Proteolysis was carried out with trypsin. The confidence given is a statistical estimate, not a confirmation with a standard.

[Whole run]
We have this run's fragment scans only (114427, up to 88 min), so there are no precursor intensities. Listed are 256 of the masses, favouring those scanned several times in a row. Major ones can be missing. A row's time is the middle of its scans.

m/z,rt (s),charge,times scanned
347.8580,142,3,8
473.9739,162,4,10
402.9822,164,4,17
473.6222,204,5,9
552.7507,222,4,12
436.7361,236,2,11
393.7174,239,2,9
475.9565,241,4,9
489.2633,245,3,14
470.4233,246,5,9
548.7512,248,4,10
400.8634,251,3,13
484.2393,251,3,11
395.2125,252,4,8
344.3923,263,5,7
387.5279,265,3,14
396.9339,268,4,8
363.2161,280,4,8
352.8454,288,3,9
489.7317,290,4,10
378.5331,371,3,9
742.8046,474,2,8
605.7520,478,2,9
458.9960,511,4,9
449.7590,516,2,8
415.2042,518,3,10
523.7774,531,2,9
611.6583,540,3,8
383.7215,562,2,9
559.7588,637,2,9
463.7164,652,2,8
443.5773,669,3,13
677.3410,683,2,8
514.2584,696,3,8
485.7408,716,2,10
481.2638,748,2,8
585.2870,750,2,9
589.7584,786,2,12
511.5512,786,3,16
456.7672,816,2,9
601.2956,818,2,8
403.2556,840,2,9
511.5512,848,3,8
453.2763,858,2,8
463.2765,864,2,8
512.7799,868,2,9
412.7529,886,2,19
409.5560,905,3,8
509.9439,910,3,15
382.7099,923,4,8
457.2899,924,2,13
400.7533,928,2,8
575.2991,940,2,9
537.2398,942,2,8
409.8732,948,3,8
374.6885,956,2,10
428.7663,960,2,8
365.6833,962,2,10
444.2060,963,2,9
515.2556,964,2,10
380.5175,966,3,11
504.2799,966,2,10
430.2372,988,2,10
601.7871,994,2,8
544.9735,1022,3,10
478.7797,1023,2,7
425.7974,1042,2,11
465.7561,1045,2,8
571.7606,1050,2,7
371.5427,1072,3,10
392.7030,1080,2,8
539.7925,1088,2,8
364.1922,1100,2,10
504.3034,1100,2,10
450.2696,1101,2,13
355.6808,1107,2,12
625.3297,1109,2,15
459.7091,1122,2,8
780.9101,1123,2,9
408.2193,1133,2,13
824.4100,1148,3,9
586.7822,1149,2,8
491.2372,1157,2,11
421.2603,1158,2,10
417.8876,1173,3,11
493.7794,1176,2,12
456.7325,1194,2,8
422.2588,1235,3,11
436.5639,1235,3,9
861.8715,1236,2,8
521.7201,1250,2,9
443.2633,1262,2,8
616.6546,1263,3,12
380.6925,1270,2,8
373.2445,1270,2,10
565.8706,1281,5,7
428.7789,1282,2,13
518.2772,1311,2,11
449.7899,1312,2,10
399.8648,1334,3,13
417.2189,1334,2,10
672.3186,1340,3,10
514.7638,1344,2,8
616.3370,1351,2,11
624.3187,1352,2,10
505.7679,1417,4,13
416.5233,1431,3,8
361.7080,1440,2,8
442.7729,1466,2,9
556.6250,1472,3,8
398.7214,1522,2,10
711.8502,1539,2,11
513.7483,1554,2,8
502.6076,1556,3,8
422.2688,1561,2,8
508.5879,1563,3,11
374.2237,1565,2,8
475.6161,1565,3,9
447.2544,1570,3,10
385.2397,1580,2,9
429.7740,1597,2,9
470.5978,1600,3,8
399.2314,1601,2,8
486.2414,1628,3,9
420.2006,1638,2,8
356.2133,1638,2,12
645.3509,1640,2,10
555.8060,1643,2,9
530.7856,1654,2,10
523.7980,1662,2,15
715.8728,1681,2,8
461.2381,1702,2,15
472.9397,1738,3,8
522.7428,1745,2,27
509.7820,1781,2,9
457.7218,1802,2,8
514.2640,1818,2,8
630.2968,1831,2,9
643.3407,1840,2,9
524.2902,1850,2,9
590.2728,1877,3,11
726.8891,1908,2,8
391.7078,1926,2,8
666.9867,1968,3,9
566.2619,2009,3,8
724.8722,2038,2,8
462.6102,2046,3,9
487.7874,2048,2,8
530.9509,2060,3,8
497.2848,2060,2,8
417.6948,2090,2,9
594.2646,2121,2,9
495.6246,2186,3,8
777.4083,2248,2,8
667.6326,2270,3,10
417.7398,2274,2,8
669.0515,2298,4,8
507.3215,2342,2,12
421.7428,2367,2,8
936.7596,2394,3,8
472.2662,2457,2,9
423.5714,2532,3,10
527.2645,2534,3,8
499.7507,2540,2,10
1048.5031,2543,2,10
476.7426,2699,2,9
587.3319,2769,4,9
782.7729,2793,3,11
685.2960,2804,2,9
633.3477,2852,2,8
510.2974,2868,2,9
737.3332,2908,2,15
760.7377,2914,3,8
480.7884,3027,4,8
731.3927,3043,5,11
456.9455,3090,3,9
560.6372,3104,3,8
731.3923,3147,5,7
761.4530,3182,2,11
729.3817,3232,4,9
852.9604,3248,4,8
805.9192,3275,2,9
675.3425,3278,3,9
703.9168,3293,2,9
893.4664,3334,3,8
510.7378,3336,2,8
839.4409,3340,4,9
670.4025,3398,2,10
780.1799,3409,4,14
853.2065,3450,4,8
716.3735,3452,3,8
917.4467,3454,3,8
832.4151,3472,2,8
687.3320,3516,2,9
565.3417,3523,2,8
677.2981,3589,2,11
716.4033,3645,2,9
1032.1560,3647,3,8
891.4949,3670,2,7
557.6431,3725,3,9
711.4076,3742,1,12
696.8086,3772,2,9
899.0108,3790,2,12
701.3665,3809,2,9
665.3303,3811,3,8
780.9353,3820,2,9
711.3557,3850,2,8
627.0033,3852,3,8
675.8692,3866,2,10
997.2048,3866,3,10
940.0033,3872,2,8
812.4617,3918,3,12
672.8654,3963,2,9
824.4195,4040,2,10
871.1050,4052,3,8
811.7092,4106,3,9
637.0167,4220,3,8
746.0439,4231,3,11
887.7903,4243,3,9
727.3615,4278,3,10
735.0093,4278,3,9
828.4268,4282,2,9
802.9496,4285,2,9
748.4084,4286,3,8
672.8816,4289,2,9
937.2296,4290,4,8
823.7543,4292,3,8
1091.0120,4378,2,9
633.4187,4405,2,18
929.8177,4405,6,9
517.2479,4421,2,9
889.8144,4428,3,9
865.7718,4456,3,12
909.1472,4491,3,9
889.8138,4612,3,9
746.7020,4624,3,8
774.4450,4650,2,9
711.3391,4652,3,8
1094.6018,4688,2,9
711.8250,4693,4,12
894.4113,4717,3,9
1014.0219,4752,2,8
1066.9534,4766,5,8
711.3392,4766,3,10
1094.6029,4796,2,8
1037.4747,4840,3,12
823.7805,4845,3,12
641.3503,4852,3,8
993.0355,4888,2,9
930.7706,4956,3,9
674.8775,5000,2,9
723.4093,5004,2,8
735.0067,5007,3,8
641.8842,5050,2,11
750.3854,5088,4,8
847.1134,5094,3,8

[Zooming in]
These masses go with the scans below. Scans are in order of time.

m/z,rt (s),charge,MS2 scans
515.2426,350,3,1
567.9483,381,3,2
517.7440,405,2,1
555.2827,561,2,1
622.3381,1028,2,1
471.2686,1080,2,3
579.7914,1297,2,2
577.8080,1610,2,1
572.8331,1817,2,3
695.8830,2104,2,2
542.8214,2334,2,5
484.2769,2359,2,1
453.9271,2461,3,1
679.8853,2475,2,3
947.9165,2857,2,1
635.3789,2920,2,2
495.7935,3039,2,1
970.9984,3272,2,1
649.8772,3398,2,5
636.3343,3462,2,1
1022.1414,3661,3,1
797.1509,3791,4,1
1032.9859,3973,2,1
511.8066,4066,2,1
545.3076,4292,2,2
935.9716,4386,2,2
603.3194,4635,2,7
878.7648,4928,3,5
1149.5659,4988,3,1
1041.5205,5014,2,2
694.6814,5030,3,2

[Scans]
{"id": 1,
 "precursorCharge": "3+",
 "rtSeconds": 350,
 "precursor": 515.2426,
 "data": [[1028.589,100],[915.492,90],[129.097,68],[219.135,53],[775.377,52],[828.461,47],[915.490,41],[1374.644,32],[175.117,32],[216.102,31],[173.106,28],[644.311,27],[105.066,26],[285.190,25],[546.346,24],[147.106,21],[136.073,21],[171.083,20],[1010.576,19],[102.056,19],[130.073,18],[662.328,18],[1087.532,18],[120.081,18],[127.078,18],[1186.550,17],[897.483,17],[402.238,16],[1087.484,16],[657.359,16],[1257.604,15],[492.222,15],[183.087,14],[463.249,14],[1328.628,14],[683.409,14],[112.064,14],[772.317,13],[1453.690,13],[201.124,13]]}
Interpreted peaks: 402.238 y4; 1087.484 y11; 1186.550 y12 +V; 1257.604 y13 +A; 1328.628 y14 +A; 216.102 b2 +SQ
Matches:
#1 SQAAVDASSHGMPASK: low, 55%

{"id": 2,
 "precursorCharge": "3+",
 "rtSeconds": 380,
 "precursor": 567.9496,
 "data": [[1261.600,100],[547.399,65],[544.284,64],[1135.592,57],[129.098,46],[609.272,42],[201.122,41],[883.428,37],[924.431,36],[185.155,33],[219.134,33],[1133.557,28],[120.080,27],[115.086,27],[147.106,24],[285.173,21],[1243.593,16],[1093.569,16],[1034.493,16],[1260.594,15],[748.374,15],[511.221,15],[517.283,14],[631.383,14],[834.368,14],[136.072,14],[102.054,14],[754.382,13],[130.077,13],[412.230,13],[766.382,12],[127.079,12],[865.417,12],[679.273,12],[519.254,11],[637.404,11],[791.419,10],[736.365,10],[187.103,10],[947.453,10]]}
Interpreted peaks: 412.230 y3 +HQK; 754.382 y6 +DNL; 883.428 y7 +E; 1093.569 y9 +PI; 609.272 b6; 736.365 y6-H2O; 865.417 y7-H2O; 115.086 a2; 102.054 immonium E
Matches:
#1 AAQSHNPIEDNLHQK: fairly high, 85%

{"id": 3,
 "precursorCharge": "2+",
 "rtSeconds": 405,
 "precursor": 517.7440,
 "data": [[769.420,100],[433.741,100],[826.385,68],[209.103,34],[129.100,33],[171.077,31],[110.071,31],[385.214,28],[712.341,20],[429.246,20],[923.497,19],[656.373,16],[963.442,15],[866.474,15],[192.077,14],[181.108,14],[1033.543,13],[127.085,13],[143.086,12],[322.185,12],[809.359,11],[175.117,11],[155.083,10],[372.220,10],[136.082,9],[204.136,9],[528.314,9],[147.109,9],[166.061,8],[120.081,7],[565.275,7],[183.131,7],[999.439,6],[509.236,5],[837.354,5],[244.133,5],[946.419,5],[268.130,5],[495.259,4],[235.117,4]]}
Interpreted peaks: 175.117 y1 +R; 322.185 y2 +F; 565.275 y4 +NE; 712.341 y5 +F; 826.385 y6 +N; 963.442 y7 +H; 209.103 b2 +AH; 809.359 y6-NH3; 946.419 y7-NH3; 181.108 a2; 509.236 prec-NH3(2+); 110.071 immonium H; 120.081 immonium F
Matches:
#1 AHNFNEFR: high, 99%

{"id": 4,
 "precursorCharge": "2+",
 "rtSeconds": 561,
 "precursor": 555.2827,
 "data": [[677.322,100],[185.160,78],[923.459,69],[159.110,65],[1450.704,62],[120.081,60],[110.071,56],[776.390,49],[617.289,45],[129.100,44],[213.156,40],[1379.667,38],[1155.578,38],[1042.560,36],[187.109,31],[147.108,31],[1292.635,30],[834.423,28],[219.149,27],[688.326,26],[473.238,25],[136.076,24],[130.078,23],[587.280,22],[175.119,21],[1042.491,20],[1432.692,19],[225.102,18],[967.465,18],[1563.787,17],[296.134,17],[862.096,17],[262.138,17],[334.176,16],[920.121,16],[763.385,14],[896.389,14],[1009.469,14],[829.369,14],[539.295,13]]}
Interpreted peaks: 175.119 y1 +R; 677.322 y6; 776.390 y7 +V; 923.459 y8 +F; 187.109 b2 +SV; 334.176 b3 +F; 120.081 immonium F
Matches:
#1 SVFVSTNAER: fairly high, 90%

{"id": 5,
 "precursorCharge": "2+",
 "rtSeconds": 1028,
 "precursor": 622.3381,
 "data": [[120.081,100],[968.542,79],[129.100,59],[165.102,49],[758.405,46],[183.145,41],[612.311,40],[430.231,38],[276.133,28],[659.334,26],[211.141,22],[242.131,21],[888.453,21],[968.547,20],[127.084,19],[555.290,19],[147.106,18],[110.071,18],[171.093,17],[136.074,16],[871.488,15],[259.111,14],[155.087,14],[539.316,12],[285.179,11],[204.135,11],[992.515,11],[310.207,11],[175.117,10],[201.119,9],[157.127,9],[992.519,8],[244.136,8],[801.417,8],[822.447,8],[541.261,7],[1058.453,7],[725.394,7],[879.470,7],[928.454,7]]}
Interpreted peaks: 204.135 y2 +GK; 430.231 y4 +PE; 659.334 y6 +TQ; 758.405 y7 +V; 871.488 y8 +I; 968.542 y9 +P; 276.133 b2 +FQ; 541.261 y5-NH3; 259.111 b2-NH3; 539.316 PIVTQ internal; 120.081 immonium F
Matches:
#1 FQPIVTQPEGK: high, 99%

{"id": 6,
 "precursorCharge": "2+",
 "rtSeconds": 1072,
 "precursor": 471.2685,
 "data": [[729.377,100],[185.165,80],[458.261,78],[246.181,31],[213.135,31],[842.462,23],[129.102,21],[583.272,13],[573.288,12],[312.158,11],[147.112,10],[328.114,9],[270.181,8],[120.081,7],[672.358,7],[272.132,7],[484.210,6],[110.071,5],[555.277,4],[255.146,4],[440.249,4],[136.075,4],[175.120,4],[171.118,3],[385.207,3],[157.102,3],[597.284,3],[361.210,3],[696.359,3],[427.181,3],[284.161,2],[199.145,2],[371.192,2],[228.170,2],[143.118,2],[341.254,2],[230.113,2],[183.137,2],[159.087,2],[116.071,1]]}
Interpreted peaks: 147.112 y1 +K; 246.181 y2 +V; 361.210 y3 +D; 458.261 y4 +P; 573.288 y5 +D; 672.358 y6 +V; 729.377 y7 +G; 842.462 y8 +L; 270.181 b3 +VLG; 696.359 b7; 129.102 y1-H2O; 228.170 y2-H2O; 440.249 y4-H2O; 555.277 y5-H2O; 185.165 a2; 312.158 VDP internal; 328.114 DPD internal; 385.207 LGVD internal; 427.181 VDPD internal
Matches:
#1 VLGVDPDVK: high, 99%

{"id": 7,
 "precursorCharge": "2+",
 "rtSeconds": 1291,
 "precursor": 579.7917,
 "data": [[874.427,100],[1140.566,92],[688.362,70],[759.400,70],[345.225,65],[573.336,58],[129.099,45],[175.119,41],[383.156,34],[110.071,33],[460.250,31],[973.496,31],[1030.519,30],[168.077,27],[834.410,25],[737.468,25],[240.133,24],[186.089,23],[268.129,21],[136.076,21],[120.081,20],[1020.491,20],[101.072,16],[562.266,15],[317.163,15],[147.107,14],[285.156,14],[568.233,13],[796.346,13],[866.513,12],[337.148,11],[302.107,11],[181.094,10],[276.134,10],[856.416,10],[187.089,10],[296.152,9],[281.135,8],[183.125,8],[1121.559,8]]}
Interpreted peaks: none
Matches: no peptide assigned

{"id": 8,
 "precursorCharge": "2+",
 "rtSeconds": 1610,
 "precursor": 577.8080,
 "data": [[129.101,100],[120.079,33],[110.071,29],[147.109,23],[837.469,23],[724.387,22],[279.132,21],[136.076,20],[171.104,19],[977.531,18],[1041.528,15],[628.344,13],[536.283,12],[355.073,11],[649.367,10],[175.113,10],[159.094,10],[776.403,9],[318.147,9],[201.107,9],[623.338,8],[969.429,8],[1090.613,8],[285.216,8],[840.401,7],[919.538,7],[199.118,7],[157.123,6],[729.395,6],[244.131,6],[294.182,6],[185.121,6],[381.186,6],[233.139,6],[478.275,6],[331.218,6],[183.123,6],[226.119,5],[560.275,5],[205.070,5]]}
Interpreted peaks: 623.338 y5; 724.387 y6 +T; 837.469 y7 +L; 1041.528 y9 +GM[+15.9949]; 318.147 b3 +IGM[+15.9949]; 129.101 y1-H2O; 977.531 y9-CH4SO; 136.076 immonium Y
Matches:
#1 IGM[+15.9949]LTYEALK: fairly high, 90%

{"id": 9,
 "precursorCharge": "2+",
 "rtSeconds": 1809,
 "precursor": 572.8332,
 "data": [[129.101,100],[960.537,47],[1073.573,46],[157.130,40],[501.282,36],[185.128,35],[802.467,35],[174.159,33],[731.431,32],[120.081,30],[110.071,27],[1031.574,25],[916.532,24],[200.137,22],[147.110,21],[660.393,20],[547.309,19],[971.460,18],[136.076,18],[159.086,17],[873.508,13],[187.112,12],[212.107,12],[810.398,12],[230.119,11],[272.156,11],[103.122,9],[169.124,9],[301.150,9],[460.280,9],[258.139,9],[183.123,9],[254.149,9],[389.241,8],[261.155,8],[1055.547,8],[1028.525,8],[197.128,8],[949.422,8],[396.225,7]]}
Interpreted peaks: 147.110 y1 +K; 389.241 y3 +LE; 460.280 y4 +A; 547.309 y5 +S; 660.393 y6 +L; 731.431 y7 +A; 802.467 y8 +A; 873.508 y9 +A; 960.537 y10 +S; 1031.574 y11 +A; 185.128 b2 +IA; 272.156 b3 +S; 129.101 y1-H2O; 254.149 b3-H2O; 396.225 b5-H2O; 301.150 ASAA internal
Matches:
#1 IASAAALSALEK: high, 99%

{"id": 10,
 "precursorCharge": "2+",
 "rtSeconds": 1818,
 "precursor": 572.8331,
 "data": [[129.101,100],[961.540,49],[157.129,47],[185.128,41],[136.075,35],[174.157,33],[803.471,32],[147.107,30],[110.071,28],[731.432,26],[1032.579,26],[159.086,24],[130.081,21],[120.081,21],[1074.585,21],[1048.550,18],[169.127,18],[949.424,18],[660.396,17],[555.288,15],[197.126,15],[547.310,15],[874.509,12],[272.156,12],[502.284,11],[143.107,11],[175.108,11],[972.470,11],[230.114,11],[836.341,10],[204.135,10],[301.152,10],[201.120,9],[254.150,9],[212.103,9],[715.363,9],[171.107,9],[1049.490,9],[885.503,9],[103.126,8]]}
Same precursor as scan 9 and at about the same time. Shared peaks include that scan's b2, y5, y6 and y7.
Interpreted peaks: 547.310 y5; 660.396 y6 +L; 731.432 y7 +A; 185.128 b2 +IA; 254.150 b3-H2O
Matches:
#1 IASAAALSALEK: fairly high, 90%

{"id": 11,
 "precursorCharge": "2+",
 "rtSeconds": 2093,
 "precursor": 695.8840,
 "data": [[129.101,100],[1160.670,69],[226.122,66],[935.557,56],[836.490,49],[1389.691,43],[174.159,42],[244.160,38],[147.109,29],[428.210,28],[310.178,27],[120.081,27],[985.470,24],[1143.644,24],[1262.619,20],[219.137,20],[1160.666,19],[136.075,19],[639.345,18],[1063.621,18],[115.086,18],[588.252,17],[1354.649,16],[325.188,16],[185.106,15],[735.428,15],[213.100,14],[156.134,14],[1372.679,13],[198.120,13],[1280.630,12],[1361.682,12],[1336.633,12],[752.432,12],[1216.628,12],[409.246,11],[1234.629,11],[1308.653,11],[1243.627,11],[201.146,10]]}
Interpreted peaks: 310.178 y2 +YK; 409.246 y3 +V; 836.490 y7; 935.557 y8 +V; 1063.621 y9 +Q; 1160.666 y10 +P; 1143.644 y10-NH3; 325.188 PQV internal; 639.345 PQVTNV internal; 136.075 immonium Y
Matches:
#1 ETPQVTNVLVYK: high, 99%

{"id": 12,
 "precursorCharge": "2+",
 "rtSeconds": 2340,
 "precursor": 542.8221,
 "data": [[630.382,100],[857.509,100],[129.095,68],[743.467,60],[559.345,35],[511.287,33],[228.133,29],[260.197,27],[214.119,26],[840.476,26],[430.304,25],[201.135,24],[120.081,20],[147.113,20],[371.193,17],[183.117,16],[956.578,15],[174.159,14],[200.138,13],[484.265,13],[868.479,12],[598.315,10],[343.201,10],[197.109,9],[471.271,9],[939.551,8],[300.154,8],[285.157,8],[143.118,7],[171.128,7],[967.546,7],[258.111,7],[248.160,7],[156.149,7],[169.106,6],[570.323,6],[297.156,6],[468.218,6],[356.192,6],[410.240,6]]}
Interpreted peaks: 147.113 y1 +K; 260.197 y2 +I; 430.304 y4 +GI; 559.345 y5 +E; 630.382 y6 +A; 743.467 y7 +L; 857.509 y8 +N; 956.578 y9 +V; 228.133 b3 +GAV; 840.476 y8-NH3; 939.551 y9-NH3; 200.138 a3; 214.119 VN internal; 258.111 AEG internal; 285.157 AVN internal; 300.154 EGI internal; 371.193 LAEG internal
Matches:
#1 GAVNLAEGIIK: high, 99%

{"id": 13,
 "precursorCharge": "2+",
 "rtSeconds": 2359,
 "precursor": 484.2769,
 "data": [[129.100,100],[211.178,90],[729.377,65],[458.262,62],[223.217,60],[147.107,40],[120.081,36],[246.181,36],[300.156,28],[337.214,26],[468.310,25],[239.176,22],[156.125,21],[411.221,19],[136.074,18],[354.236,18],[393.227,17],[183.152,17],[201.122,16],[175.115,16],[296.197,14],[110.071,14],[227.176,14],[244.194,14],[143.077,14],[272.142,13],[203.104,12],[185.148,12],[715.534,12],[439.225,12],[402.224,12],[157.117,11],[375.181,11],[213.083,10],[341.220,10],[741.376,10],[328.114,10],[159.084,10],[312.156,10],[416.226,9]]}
Relative to scan 6, the neutral mass is about 26.02 Da heavier. Recurring here: that scan's y2, y4 and y7. Moved by the same mass: that scan's b3 to 296.197.
Interpreted peaks: 246.181 y2 +VK; 458.262 y4 +PD; 729.377 y7 +GVD; 239.176 b2 +[+26.0157]-VL; 296.197 b3 +G; 211.178 a2; 312.156 VDP internal; 328.114 DPD internal
Matches:
#1 [+26.0157]-VLGVDPDVK: fairly high, 85%

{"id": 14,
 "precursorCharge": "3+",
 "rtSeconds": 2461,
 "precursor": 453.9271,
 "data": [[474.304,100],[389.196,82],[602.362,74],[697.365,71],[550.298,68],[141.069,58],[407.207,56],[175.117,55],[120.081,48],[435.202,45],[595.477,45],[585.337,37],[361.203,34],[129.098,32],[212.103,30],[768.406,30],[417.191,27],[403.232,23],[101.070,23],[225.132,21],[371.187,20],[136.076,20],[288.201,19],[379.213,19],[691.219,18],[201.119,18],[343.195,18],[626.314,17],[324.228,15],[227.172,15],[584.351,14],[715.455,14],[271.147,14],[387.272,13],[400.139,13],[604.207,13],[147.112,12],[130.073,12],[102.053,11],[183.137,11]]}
Interpreted peaks: 175.117 y1 +R; 288.201 y2 +L; 387.272 y3 +V; 474.304 y4 +S; 602.362 y5 +Q; 715.455 y6 +I; 227.172 b2 +II; 584.351 y5-H2O; 585.337 y5-NH3; 626.314 b6-H2O; 101.070 immonium Q
Matches:
#1 IINSSEIQSVLR as its M+1 isotope: high, 99%

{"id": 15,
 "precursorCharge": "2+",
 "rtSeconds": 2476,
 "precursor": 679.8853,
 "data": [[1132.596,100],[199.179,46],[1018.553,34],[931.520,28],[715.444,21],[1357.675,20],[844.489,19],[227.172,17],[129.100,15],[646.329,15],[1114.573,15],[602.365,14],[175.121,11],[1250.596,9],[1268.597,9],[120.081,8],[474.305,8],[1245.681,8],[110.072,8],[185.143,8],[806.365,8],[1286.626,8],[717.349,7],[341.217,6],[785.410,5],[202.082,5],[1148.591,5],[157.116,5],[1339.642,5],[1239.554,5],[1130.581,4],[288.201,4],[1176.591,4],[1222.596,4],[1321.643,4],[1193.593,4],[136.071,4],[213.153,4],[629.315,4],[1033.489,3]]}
Interpreted peaks: 175.121 y1 +R; 288.201 y2 +L; 474.305 y4 +SV; 602.365 y5 +Q; 715.444 y6 +I; 844.489 y7 +E; 931.520 y8 +S; 1018.553 y9 +S; 1132.596 y10 +N; 1245.681 y11 +I; 227.172 b2 +II; 341.217 b3 +N; 1114.573 y10-H2O; 199.179 a2; 202.082 NS internal
Matches:
#1 IINSSEIQSVLR: high, 99%

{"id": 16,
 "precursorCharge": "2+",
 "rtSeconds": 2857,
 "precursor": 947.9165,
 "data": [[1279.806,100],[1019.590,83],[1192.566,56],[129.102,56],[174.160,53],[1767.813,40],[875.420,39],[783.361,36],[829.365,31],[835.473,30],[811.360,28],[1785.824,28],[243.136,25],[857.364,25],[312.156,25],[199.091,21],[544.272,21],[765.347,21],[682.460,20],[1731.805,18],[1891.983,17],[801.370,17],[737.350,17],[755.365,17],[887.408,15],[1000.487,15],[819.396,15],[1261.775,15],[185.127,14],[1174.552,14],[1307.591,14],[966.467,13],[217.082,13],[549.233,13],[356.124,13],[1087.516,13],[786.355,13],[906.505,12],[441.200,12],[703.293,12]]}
Interpreted peaks: 544.272 y5; 819.396 y7 +FQ; 966.467 y8 +F; 1192.566 y10 +PE; 1307.591 y11 +D; 217.082 b2 +ES; 1174.552 y10-H2O; 312.156 b3-H2O; 441.200 b4-H2O
Matches:
#1 ESLEEDPEFFQHTLSS: fairly high, 90%

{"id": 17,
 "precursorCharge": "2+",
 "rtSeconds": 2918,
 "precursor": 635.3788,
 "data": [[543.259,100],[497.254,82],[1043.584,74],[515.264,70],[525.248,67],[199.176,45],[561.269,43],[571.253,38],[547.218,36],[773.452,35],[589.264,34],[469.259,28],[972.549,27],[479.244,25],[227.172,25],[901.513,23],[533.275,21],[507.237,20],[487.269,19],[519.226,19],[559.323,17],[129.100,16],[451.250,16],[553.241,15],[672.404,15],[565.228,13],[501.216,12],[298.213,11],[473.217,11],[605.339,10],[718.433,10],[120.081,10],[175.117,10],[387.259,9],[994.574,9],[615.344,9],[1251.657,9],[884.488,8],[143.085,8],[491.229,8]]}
Interpreted peaks: 175.117 y1 +R; 559.323 y5; 672.404 y6 +L; 773.452 y7 +T; 901.513 y8 +Q; 972.549 y9 +A; 1043.584 y10 +A; 227.172 b2 +LI; 298.213 b3 +A; 884.488 y8-NH3
Matches:
#1 LIAAQTLGDLVR: medium, 80%
#2 IIAAQTLGDLVR: very low, 20%

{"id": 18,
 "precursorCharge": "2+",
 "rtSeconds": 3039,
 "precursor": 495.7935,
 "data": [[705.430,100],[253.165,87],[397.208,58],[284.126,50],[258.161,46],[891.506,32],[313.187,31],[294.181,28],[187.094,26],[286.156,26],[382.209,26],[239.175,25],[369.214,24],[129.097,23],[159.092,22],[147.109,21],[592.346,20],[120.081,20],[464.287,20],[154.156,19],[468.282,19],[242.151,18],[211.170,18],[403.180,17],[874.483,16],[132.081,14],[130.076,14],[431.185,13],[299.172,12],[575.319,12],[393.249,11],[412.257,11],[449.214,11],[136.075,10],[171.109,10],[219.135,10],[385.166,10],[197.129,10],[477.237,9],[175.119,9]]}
Interpreted peaks: 294.181 y2 +FK; 393.249 y3 +V; 464.287 y4 +A; 592.346 y5 +Q; 705.430 y6 +L; 891.506 y7 +W; 286.156 b2 +VW; 575.319 y5-NH3; 874.483 y7-NH3; 258.161 a2; 299.172 QAV internal; 313.187 LQA internal; 412.257 LQAV internal; 120.081 immonium F; 159.092 immonium W
Matches:
#1 VWLQAVFK: high, 99%

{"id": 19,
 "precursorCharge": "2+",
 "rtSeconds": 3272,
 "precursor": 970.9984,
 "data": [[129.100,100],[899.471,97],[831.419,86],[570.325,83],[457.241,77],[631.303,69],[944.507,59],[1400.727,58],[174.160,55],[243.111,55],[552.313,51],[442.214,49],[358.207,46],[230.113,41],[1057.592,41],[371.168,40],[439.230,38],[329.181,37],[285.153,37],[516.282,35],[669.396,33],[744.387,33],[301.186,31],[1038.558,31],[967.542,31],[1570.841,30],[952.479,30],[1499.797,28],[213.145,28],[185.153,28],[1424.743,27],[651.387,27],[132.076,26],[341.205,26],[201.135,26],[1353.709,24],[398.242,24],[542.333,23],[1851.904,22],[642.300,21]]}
Interpreted peaks: 358.207 y3 +PNK; 516.282 y5 +GT; 631.303 y6 +D; 744.387 y7 +L; 831.419 y8 +S; 944.507 y9 +L; 1057.592 y10 +L; 1400.727 y13 +DDL; 1499.797 y14 +V; 1570.841 y15 +A; 243.111 b2 +NQ; 371.168 b3 +Q
Matches:
#1 NQQAVDDLLLSLDGTPNK: high, 99%

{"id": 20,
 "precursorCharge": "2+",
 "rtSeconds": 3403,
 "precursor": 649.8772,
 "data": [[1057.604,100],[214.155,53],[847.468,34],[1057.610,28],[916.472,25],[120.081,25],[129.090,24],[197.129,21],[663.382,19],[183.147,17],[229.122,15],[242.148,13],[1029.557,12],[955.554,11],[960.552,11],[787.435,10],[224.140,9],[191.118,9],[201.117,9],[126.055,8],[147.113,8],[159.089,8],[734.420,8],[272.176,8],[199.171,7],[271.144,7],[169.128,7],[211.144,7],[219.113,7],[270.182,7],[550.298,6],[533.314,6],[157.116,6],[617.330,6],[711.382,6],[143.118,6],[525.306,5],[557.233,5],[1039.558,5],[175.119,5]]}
Interpreted peaks: 147.113 y1 +K; 533.314 y4 +WSL; 847.468 y7 +SNL; 960.552 y8 +I; 1057.604 y9 +P; 242.148 b2 +QI; 1039.558 b9; 224.140 b2-H2O; 214.155 a2; 183.147 IP-CO internal; 211.144 IP internal; 525.306 PISNL internal; 711.382 PISNLW internal
Matches:
#1 QIPISNLWSLK: high, 99%

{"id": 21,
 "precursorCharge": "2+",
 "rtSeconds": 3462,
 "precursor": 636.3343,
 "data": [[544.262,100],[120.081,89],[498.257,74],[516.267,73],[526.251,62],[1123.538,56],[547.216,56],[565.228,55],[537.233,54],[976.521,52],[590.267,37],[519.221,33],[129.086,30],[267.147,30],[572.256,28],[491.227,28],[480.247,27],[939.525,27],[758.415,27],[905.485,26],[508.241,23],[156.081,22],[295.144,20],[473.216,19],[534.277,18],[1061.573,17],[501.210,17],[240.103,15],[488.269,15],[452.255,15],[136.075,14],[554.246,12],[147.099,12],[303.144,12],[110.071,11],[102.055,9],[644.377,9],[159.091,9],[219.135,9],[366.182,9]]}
Interpreted peaks: 644.377 y5; 758.415 y6 +N; 905.485 y7 +F; 976.521 y8 +A; 295.144 b2 +FF; 366.182 b3 +A; 480.247 y8-NH3(2+); 267.147 a2; 102.055 immonium E; 120.081 immonium F
Matches:
#1 FFAFNIINER as its M+1 isotope: medium, 80%

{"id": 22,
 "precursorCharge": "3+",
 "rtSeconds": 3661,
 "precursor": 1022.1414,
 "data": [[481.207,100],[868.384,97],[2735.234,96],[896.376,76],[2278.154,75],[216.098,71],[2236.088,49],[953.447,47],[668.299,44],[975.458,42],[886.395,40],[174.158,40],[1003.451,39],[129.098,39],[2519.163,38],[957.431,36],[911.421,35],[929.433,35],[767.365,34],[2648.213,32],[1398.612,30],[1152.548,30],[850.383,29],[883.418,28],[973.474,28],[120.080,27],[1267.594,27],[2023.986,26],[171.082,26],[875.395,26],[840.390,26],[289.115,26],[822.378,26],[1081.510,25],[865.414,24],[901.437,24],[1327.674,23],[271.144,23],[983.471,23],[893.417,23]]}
Interpreted peaks: 668.299 y5; 767.365 y6 +V; 953.447 y7 +W; 1081.510 y8 +Q; 1152.548 y9 +A; 1398.612 y11 +MD; 875.395 y14(2+) +HDV; 2519.163 y21; 2648.213 y22 +E; 2735.234 y23 +S; 216.098 b3 +SGA
Matches:
#1 SGALSENDNLVTLHDVMDAQWVYDNTR as its M+1 isotope: fairly high, 85%

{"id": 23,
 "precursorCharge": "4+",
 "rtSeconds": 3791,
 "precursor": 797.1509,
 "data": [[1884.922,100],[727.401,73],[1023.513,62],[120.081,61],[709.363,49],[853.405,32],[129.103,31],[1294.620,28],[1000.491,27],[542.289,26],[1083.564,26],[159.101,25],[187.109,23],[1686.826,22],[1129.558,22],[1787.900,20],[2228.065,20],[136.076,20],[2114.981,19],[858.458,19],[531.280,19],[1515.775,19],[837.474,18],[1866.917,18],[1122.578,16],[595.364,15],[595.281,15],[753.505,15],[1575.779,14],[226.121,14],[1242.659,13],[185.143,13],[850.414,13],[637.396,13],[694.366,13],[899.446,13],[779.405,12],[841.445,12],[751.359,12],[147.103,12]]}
Interpreted peaks: 709.363 y7; 837.474 y8 +K; 1129.558 y10 +EY; 1242.659 y11 +I; 1515.775 y13 +SW; 1686.826 y15 +GN; 1787.900 y16 +T; 1884.922 y17 +P; 1000.491 y18(2+) +D; 2114.981 y19 +D; 2228.065 y20 +L; 129.103 y1-H2O; 595.281 y6-NH3; 1866.917 y17-H2O; 694.366 b7-H2O; 841.445 b8-H2O; 120.081 immonium F; 136.076 immonium Y
Matches:
#1 EGTLPLTFVLDDPTGNSWIEYKPGEAAHK: fairly high, 90%

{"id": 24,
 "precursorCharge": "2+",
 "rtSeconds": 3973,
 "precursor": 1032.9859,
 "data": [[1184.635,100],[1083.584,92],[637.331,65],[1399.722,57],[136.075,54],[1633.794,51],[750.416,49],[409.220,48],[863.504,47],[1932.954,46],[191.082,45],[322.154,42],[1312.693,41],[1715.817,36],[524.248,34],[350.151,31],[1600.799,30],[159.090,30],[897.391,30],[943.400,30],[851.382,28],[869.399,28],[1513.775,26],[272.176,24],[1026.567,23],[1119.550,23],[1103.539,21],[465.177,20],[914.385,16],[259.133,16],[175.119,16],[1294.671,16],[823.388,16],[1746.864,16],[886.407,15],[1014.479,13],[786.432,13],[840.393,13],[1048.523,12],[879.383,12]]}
Interpreted peaks: 175.119 y1 +R; 409.220 y3 +SF; 524.248 y4 +D; 637.331 y5 +L; 750.416 y6 +I; 863.504 y7 +L; 1026.567 y8 +Y; 1083.584 y9 +G; 1184.635 y10 +T; 1312.693 y11 +Q; 1399.722 y12 +S; 1513.775 y13 +N; 1600.799 y14 +S; 1715.817 y15 +D; 350.151 b2 +YW; 465.177 b3 +D; 1294.671 y11-H2O; 322.154 a2; 136.075 immonium Y; 159.090 immonium W
Matches:
#1 YWDSNSQTGYLILDSFR: high, 99%

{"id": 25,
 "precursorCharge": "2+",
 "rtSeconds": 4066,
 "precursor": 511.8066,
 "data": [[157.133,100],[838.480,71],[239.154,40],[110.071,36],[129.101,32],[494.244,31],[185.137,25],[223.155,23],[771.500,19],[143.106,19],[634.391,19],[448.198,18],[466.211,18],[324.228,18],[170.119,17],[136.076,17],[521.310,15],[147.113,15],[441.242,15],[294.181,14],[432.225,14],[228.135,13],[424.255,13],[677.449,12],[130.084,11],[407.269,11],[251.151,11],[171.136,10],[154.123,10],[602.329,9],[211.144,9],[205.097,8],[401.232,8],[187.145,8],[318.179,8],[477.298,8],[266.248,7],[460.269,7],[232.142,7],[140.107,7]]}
Interpreted peaks: 147.113 y1 +K; 294.181 y2 +F; 407.269 y3 +I; 521.310 y4 +N; 634.391 y5 +L; 838.480 y7 +GF; 129.101 y1-H2O; 157.133 a2; 318.179 LGF internal; 432.225 GFLN internal
Matches:
#1 ALGFLNIFK: high, 99%

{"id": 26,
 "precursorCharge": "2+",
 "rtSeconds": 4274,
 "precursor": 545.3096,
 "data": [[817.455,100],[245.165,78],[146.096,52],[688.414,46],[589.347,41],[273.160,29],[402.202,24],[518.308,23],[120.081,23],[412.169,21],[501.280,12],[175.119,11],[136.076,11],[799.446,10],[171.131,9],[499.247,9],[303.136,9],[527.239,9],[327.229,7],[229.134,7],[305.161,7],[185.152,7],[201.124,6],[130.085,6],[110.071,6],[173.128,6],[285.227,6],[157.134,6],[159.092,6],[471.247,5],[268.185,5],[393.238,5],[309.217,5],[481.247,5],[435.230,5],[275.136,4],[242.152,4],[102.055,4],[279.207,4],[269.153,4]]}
Interpreted peaks: 175.119 y1 +R; 518.308 y4 +PVF; 589.347 y5 +A; 688.414 y6 +V; 817.455 y7 +E; 273.160 b2 +[+26.0157]-VF; 402.202 b3 +E; 305.161 y2-NH3; 799.446 y7-H2O; 245.165 a2; 102.055 immonium E; 120.081 immonium F
Matches:
#1 [+26.0157]-VFEVAPVFR: medium, 80%

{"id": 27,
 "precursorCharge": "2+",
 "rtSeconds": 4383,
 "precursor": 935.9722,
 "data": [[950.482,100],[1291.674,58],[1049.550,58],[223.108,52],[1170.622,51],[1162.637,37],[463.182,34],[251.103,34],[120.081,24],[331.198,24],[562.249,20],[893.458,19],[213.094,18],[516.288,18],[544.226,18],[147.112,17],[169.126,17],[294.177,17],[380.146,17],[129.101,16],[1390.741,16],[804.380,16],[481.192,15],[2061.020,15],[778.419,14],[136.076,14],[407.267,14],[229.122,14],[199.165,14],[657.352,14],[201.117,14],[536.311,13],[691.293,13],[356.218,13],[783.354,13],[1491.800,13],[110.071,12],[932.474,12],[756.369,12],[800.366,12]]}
Interpreted peaks: 147.112 y1 +K; 294.177 y2 +F; 407.267 y3 +L; 536.311 y4 +E; 778.419 y6 +EL; 893.458 y7 +D; 950.482 y8 +G; 1049.550 y9 +V; 1162.637 y10 +L; 1291.674 y11 +E; 1390.741 y12 +V; 1491.800 y13 +T; 251.103 b2 +SY; 380.146 b3 +E; 481.192 b4 +T; 129.101 y1-H2O; 932.474 y8-H2O; 463.182 b4-H2O; 562.249 b5-H2O; 691.293 b6-H2O; 804.380 b7-H2O; 223.108 a2; 356.218 LEL internal; 120.081 immonium F; 136.076 immonium Y
Matches:
#1 SYETVELVGDELELFK: high, 99%

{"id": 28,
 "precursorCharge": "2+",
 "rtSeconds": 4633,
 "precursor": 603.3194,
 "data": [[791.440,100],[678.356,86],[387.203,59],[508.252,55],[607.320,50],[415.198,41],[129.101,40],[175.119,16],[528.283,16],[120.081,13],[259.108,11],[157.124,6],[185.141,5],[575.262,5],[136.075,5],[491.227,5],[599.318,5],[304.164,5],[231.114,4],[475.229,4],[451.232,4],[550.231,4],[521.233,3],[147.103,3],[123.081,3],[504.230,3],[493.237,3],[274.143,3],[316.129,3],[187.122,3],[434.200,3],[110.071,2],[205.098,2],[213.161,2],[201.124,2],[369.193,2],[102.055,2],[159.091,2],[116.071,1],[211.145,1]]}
Interpreted peaks: 175.119 y1 +R; 304.164 y2 +E; 451.232 y3 +F; 508.252 y4 +G; 607.320 y5 +V; 678.356 y6 +A; 791.440 y7 +L; 259.108 b2 +[-17.0265]-QF; 316.129 b3 +G; 415.198 b4 +V; 528.283 b5 +L; 599.318 b6 +A; 434.200 y3-NH3; 491.227 y4-NH3; 231.114 a2; 387.203 a4; 205.098 FG internal; 213.161 VL internal; 102.055 immonium E; 120.081 immonium F
Matches:
#1 [-17.0265]-QFGVLAVGFER: high, 99%

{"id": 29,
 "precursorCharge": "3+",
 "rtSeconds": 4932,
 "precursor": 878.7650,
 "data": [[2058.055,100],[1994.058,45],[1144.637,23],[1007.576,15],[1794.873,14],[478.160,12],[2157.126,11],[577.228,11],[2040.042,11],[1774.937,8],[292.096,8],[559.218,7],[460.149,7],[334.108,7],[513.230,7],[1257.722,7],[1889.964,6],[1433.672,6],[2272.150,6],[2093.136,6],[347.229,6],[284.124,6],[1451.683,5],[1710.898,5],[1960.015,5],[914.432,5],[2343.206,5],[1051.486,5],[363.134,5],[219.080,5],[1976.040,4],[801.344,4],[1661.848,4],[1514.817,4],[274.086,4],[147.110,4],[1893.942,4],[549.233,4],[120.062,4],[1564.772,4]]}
Interpreted peaks: 147.110 y1 +K; 347.229 y3 +TV; 1007.576 y9; 1144.637 y10 +H; 1257.722 y11 +I; 1514.817 y13 +EQ; 1661.848 y14 +M[+15.9949]; 1774.937 y15 +L; 1889.964 y16 +D; 2058.055 y18 +PA; 2157.126 y19 +V; 2272.150 y20 +D; 2343.206 y21 +A; 292.096 b3 +GSM[+15.9949]; 363.134 b4 +A; 478.160 b5 +D; 577.228 b6 +V; 1994.058 y18-CH4SO; 2040.042 y18-H2O; 2093.136 y19-CH4SO; 274.086 b3-H2O; 460.149 b5-H2O; 513.230 b6-CH4SO; 559.218 b6-H2O; 549.233 a6; 219.080 M[+15.9949]A internal; 284.124 PAD internal; 334.108 M[+15.9949]AD internal
Matches:
#1 GSM[+15.9949]ADVPADLM[+15.9949]EQIHGLETLFTVK: high, 99%

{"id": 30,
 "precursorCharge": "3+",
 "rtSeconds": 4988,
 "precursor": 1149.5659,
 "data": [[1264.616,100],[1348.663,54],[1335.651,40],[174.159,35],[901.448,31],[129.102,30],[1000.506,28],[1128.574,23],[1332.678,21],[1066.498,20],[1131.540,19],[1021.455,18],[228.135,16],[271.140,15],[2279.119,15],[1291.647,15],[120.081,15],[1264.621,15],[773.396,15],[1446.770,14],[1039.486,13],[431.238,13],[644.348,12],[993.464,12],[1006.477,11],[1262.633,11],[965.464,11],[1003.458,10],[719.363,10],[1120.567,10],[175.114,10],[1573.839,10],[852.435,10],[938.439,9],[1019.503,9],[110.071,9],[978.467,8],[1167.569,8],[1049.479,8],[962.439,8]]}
Interpreted peaks: 431.238 y4; 644.348 y6 +NV; 773.396 y7 +E; 901.448 y8 +Q; 1000.506 y9 +V; 1128.574 y10 +Q; 1291.647 y11 +Y; 1348.663 y12 +G; 2279.119 y21-H2O; 1131.540 b11-H2O; 120.081 immonium F
Matches:
#1 VMQTAAFSLAEVTYATGENIGYQVQENVANAR as its M+1 isotope: medium, 80%
#2 VMQTAAFSLAEVTYATGEN[+0.9840]IGYQVQENVANAR: very low, 5%

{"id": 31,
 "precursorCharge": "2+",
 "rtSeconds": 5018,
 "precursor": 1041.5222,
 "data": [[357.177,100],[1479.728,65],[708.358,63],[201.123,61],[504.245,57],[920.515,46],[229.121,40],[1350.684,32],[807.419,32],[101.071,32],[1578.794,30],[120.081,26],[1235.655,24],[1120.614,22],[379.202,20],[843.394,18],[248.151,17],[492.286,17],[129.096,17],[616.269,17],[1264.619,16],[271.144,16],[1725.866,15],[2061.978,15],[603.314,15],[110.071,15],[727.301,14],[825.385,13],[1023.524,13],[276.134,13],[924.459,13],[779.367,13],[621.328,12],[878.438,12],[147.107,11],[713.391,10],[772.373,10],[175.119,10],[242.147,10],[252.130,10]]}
Interpreted peaks: 379.202 y3 +MTK; 492.286 y4 +I; 621.328 y5 +E; 708.358 y6 +S; 920.515 y8 +LV; 1235.655 y11 +N[+0.9840]SL; 1350.684 y12 +D; 1479.728 y13 +E; 1578.794 y14 +V; 1725.866 y15 +F; 229.121 b2 +DI; 357.177 b3 +Q; 504.245 b4 +F; 603.314 b5 +V; 201.123 a2; 276.134 QF internal; 101.071 immonium Q; 120.081 immonium F
Matches:
#1 DIQFVEDN[+0.9840]SLLVSEIMTK: high, 99%

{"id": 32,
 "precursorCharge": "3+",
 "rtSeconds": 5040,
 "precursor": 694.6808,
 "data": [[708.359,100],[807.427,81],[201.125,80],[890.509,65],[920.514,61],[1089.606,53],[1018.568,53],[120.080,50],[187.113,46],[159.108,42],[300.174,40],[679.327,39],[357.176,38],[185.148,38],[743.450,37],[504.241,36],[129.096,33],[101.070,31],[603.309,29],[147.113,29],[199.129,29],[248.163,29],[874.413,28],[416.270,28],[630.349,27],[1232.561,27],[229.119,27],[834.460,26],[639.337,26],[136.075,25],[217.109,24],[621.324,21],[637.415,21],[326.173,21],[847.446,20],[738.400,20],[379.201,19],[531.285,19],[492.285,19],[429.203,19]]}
The same neutral mass as scan 31, at another charge and at about the same time. Shared peaks include that scan's b3, b4, b5, y3, y4, y5, y6 and y8.
Interpreted peaks: 147.113 y1 +K; 248.163 y2 +T; 379.201 y3 +M; 492.285 y4 +I; 621.324 y5 +E; 708.359 y6 +S; 807.427 y7 +V; 920.514 y8 +L; 229.119 b2 +DI; 357.176 b3 +Q; 504.241 b4 +F; 603.309 b5 +V; 201.125 a2; 101.070 immonium Q; 120.080 immonium F
Matches:
#1 DIQFVEDN[+0.9840]SLLVSEIMTK: fairly high, 85%

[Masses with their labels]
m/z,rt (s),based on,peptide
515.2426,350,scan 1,SQAAVDASSHGMPASK (uncertain)
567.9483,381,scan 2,AAQSHNPIEDNLHQK
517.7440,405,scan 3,AHNFNEFR
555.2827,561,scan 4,SVFVSTNAER
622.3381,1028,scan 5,FQPIVTQPEGK
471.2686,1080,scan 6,VLGVDPDVK
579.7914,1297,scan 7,unlabelled
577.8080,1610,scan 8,IGM[+15.9949]LTYEALK
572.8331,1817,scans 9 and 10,IASAAALSALEK
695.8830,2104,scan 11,ETPQVTNVLVYK
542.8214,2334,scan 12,GAVNLAEGIIK
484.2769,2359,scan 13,[+26.0157]-VLGVDPDVK
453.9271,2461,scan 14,IINSSEIQSVLR as its M+1 isotope
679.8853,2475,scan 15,IINSSEIQSVLR
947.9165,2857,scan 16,ESLEEDPEFFQHTLSS
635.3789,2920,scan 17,LIAAQTLGDLVR (I or L uncertain)
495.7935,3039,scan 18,VWLQAVFK
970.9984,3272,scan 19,NQQAVDDLLLSLDGTPNK
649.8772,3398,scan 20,QIPISNLWSLK
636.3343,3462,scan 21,FFAFNIINER as its M+1 isotope (uncertain)
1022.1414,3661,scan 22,SGALSENDNLVTLHDVMDAQWVYDNTR as its M+1 isotope
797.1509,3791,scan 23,EGTLPLTFVLDDPTGNSWIEYKPGEAAHK
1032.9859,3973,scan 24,YWDSNSQTGYLILDSFR
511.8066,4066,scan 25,ALGFLNIFK
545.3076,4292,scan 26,[+26.0157]-VFEVAPVFR (uncertain)
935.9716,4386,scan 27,SYETVELVGDELELFK
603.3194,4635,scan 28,[-17.0265]-QFGVLAVGFER
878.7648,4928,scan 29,GSM[+15.9949]ADVPADLM[+15.9949]EQIHGLETLFTVK
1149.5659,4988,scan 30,VMQTAAFSLAEVTYATGENIGYQVQENVANAR as its M+1 isotope (uncertain)
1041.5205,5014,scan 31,DIQFVEDN[+0.9840]SLLVSEIMTK
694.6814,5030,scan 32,DIQFVEDN[+0.9840]SLLVSEIMTK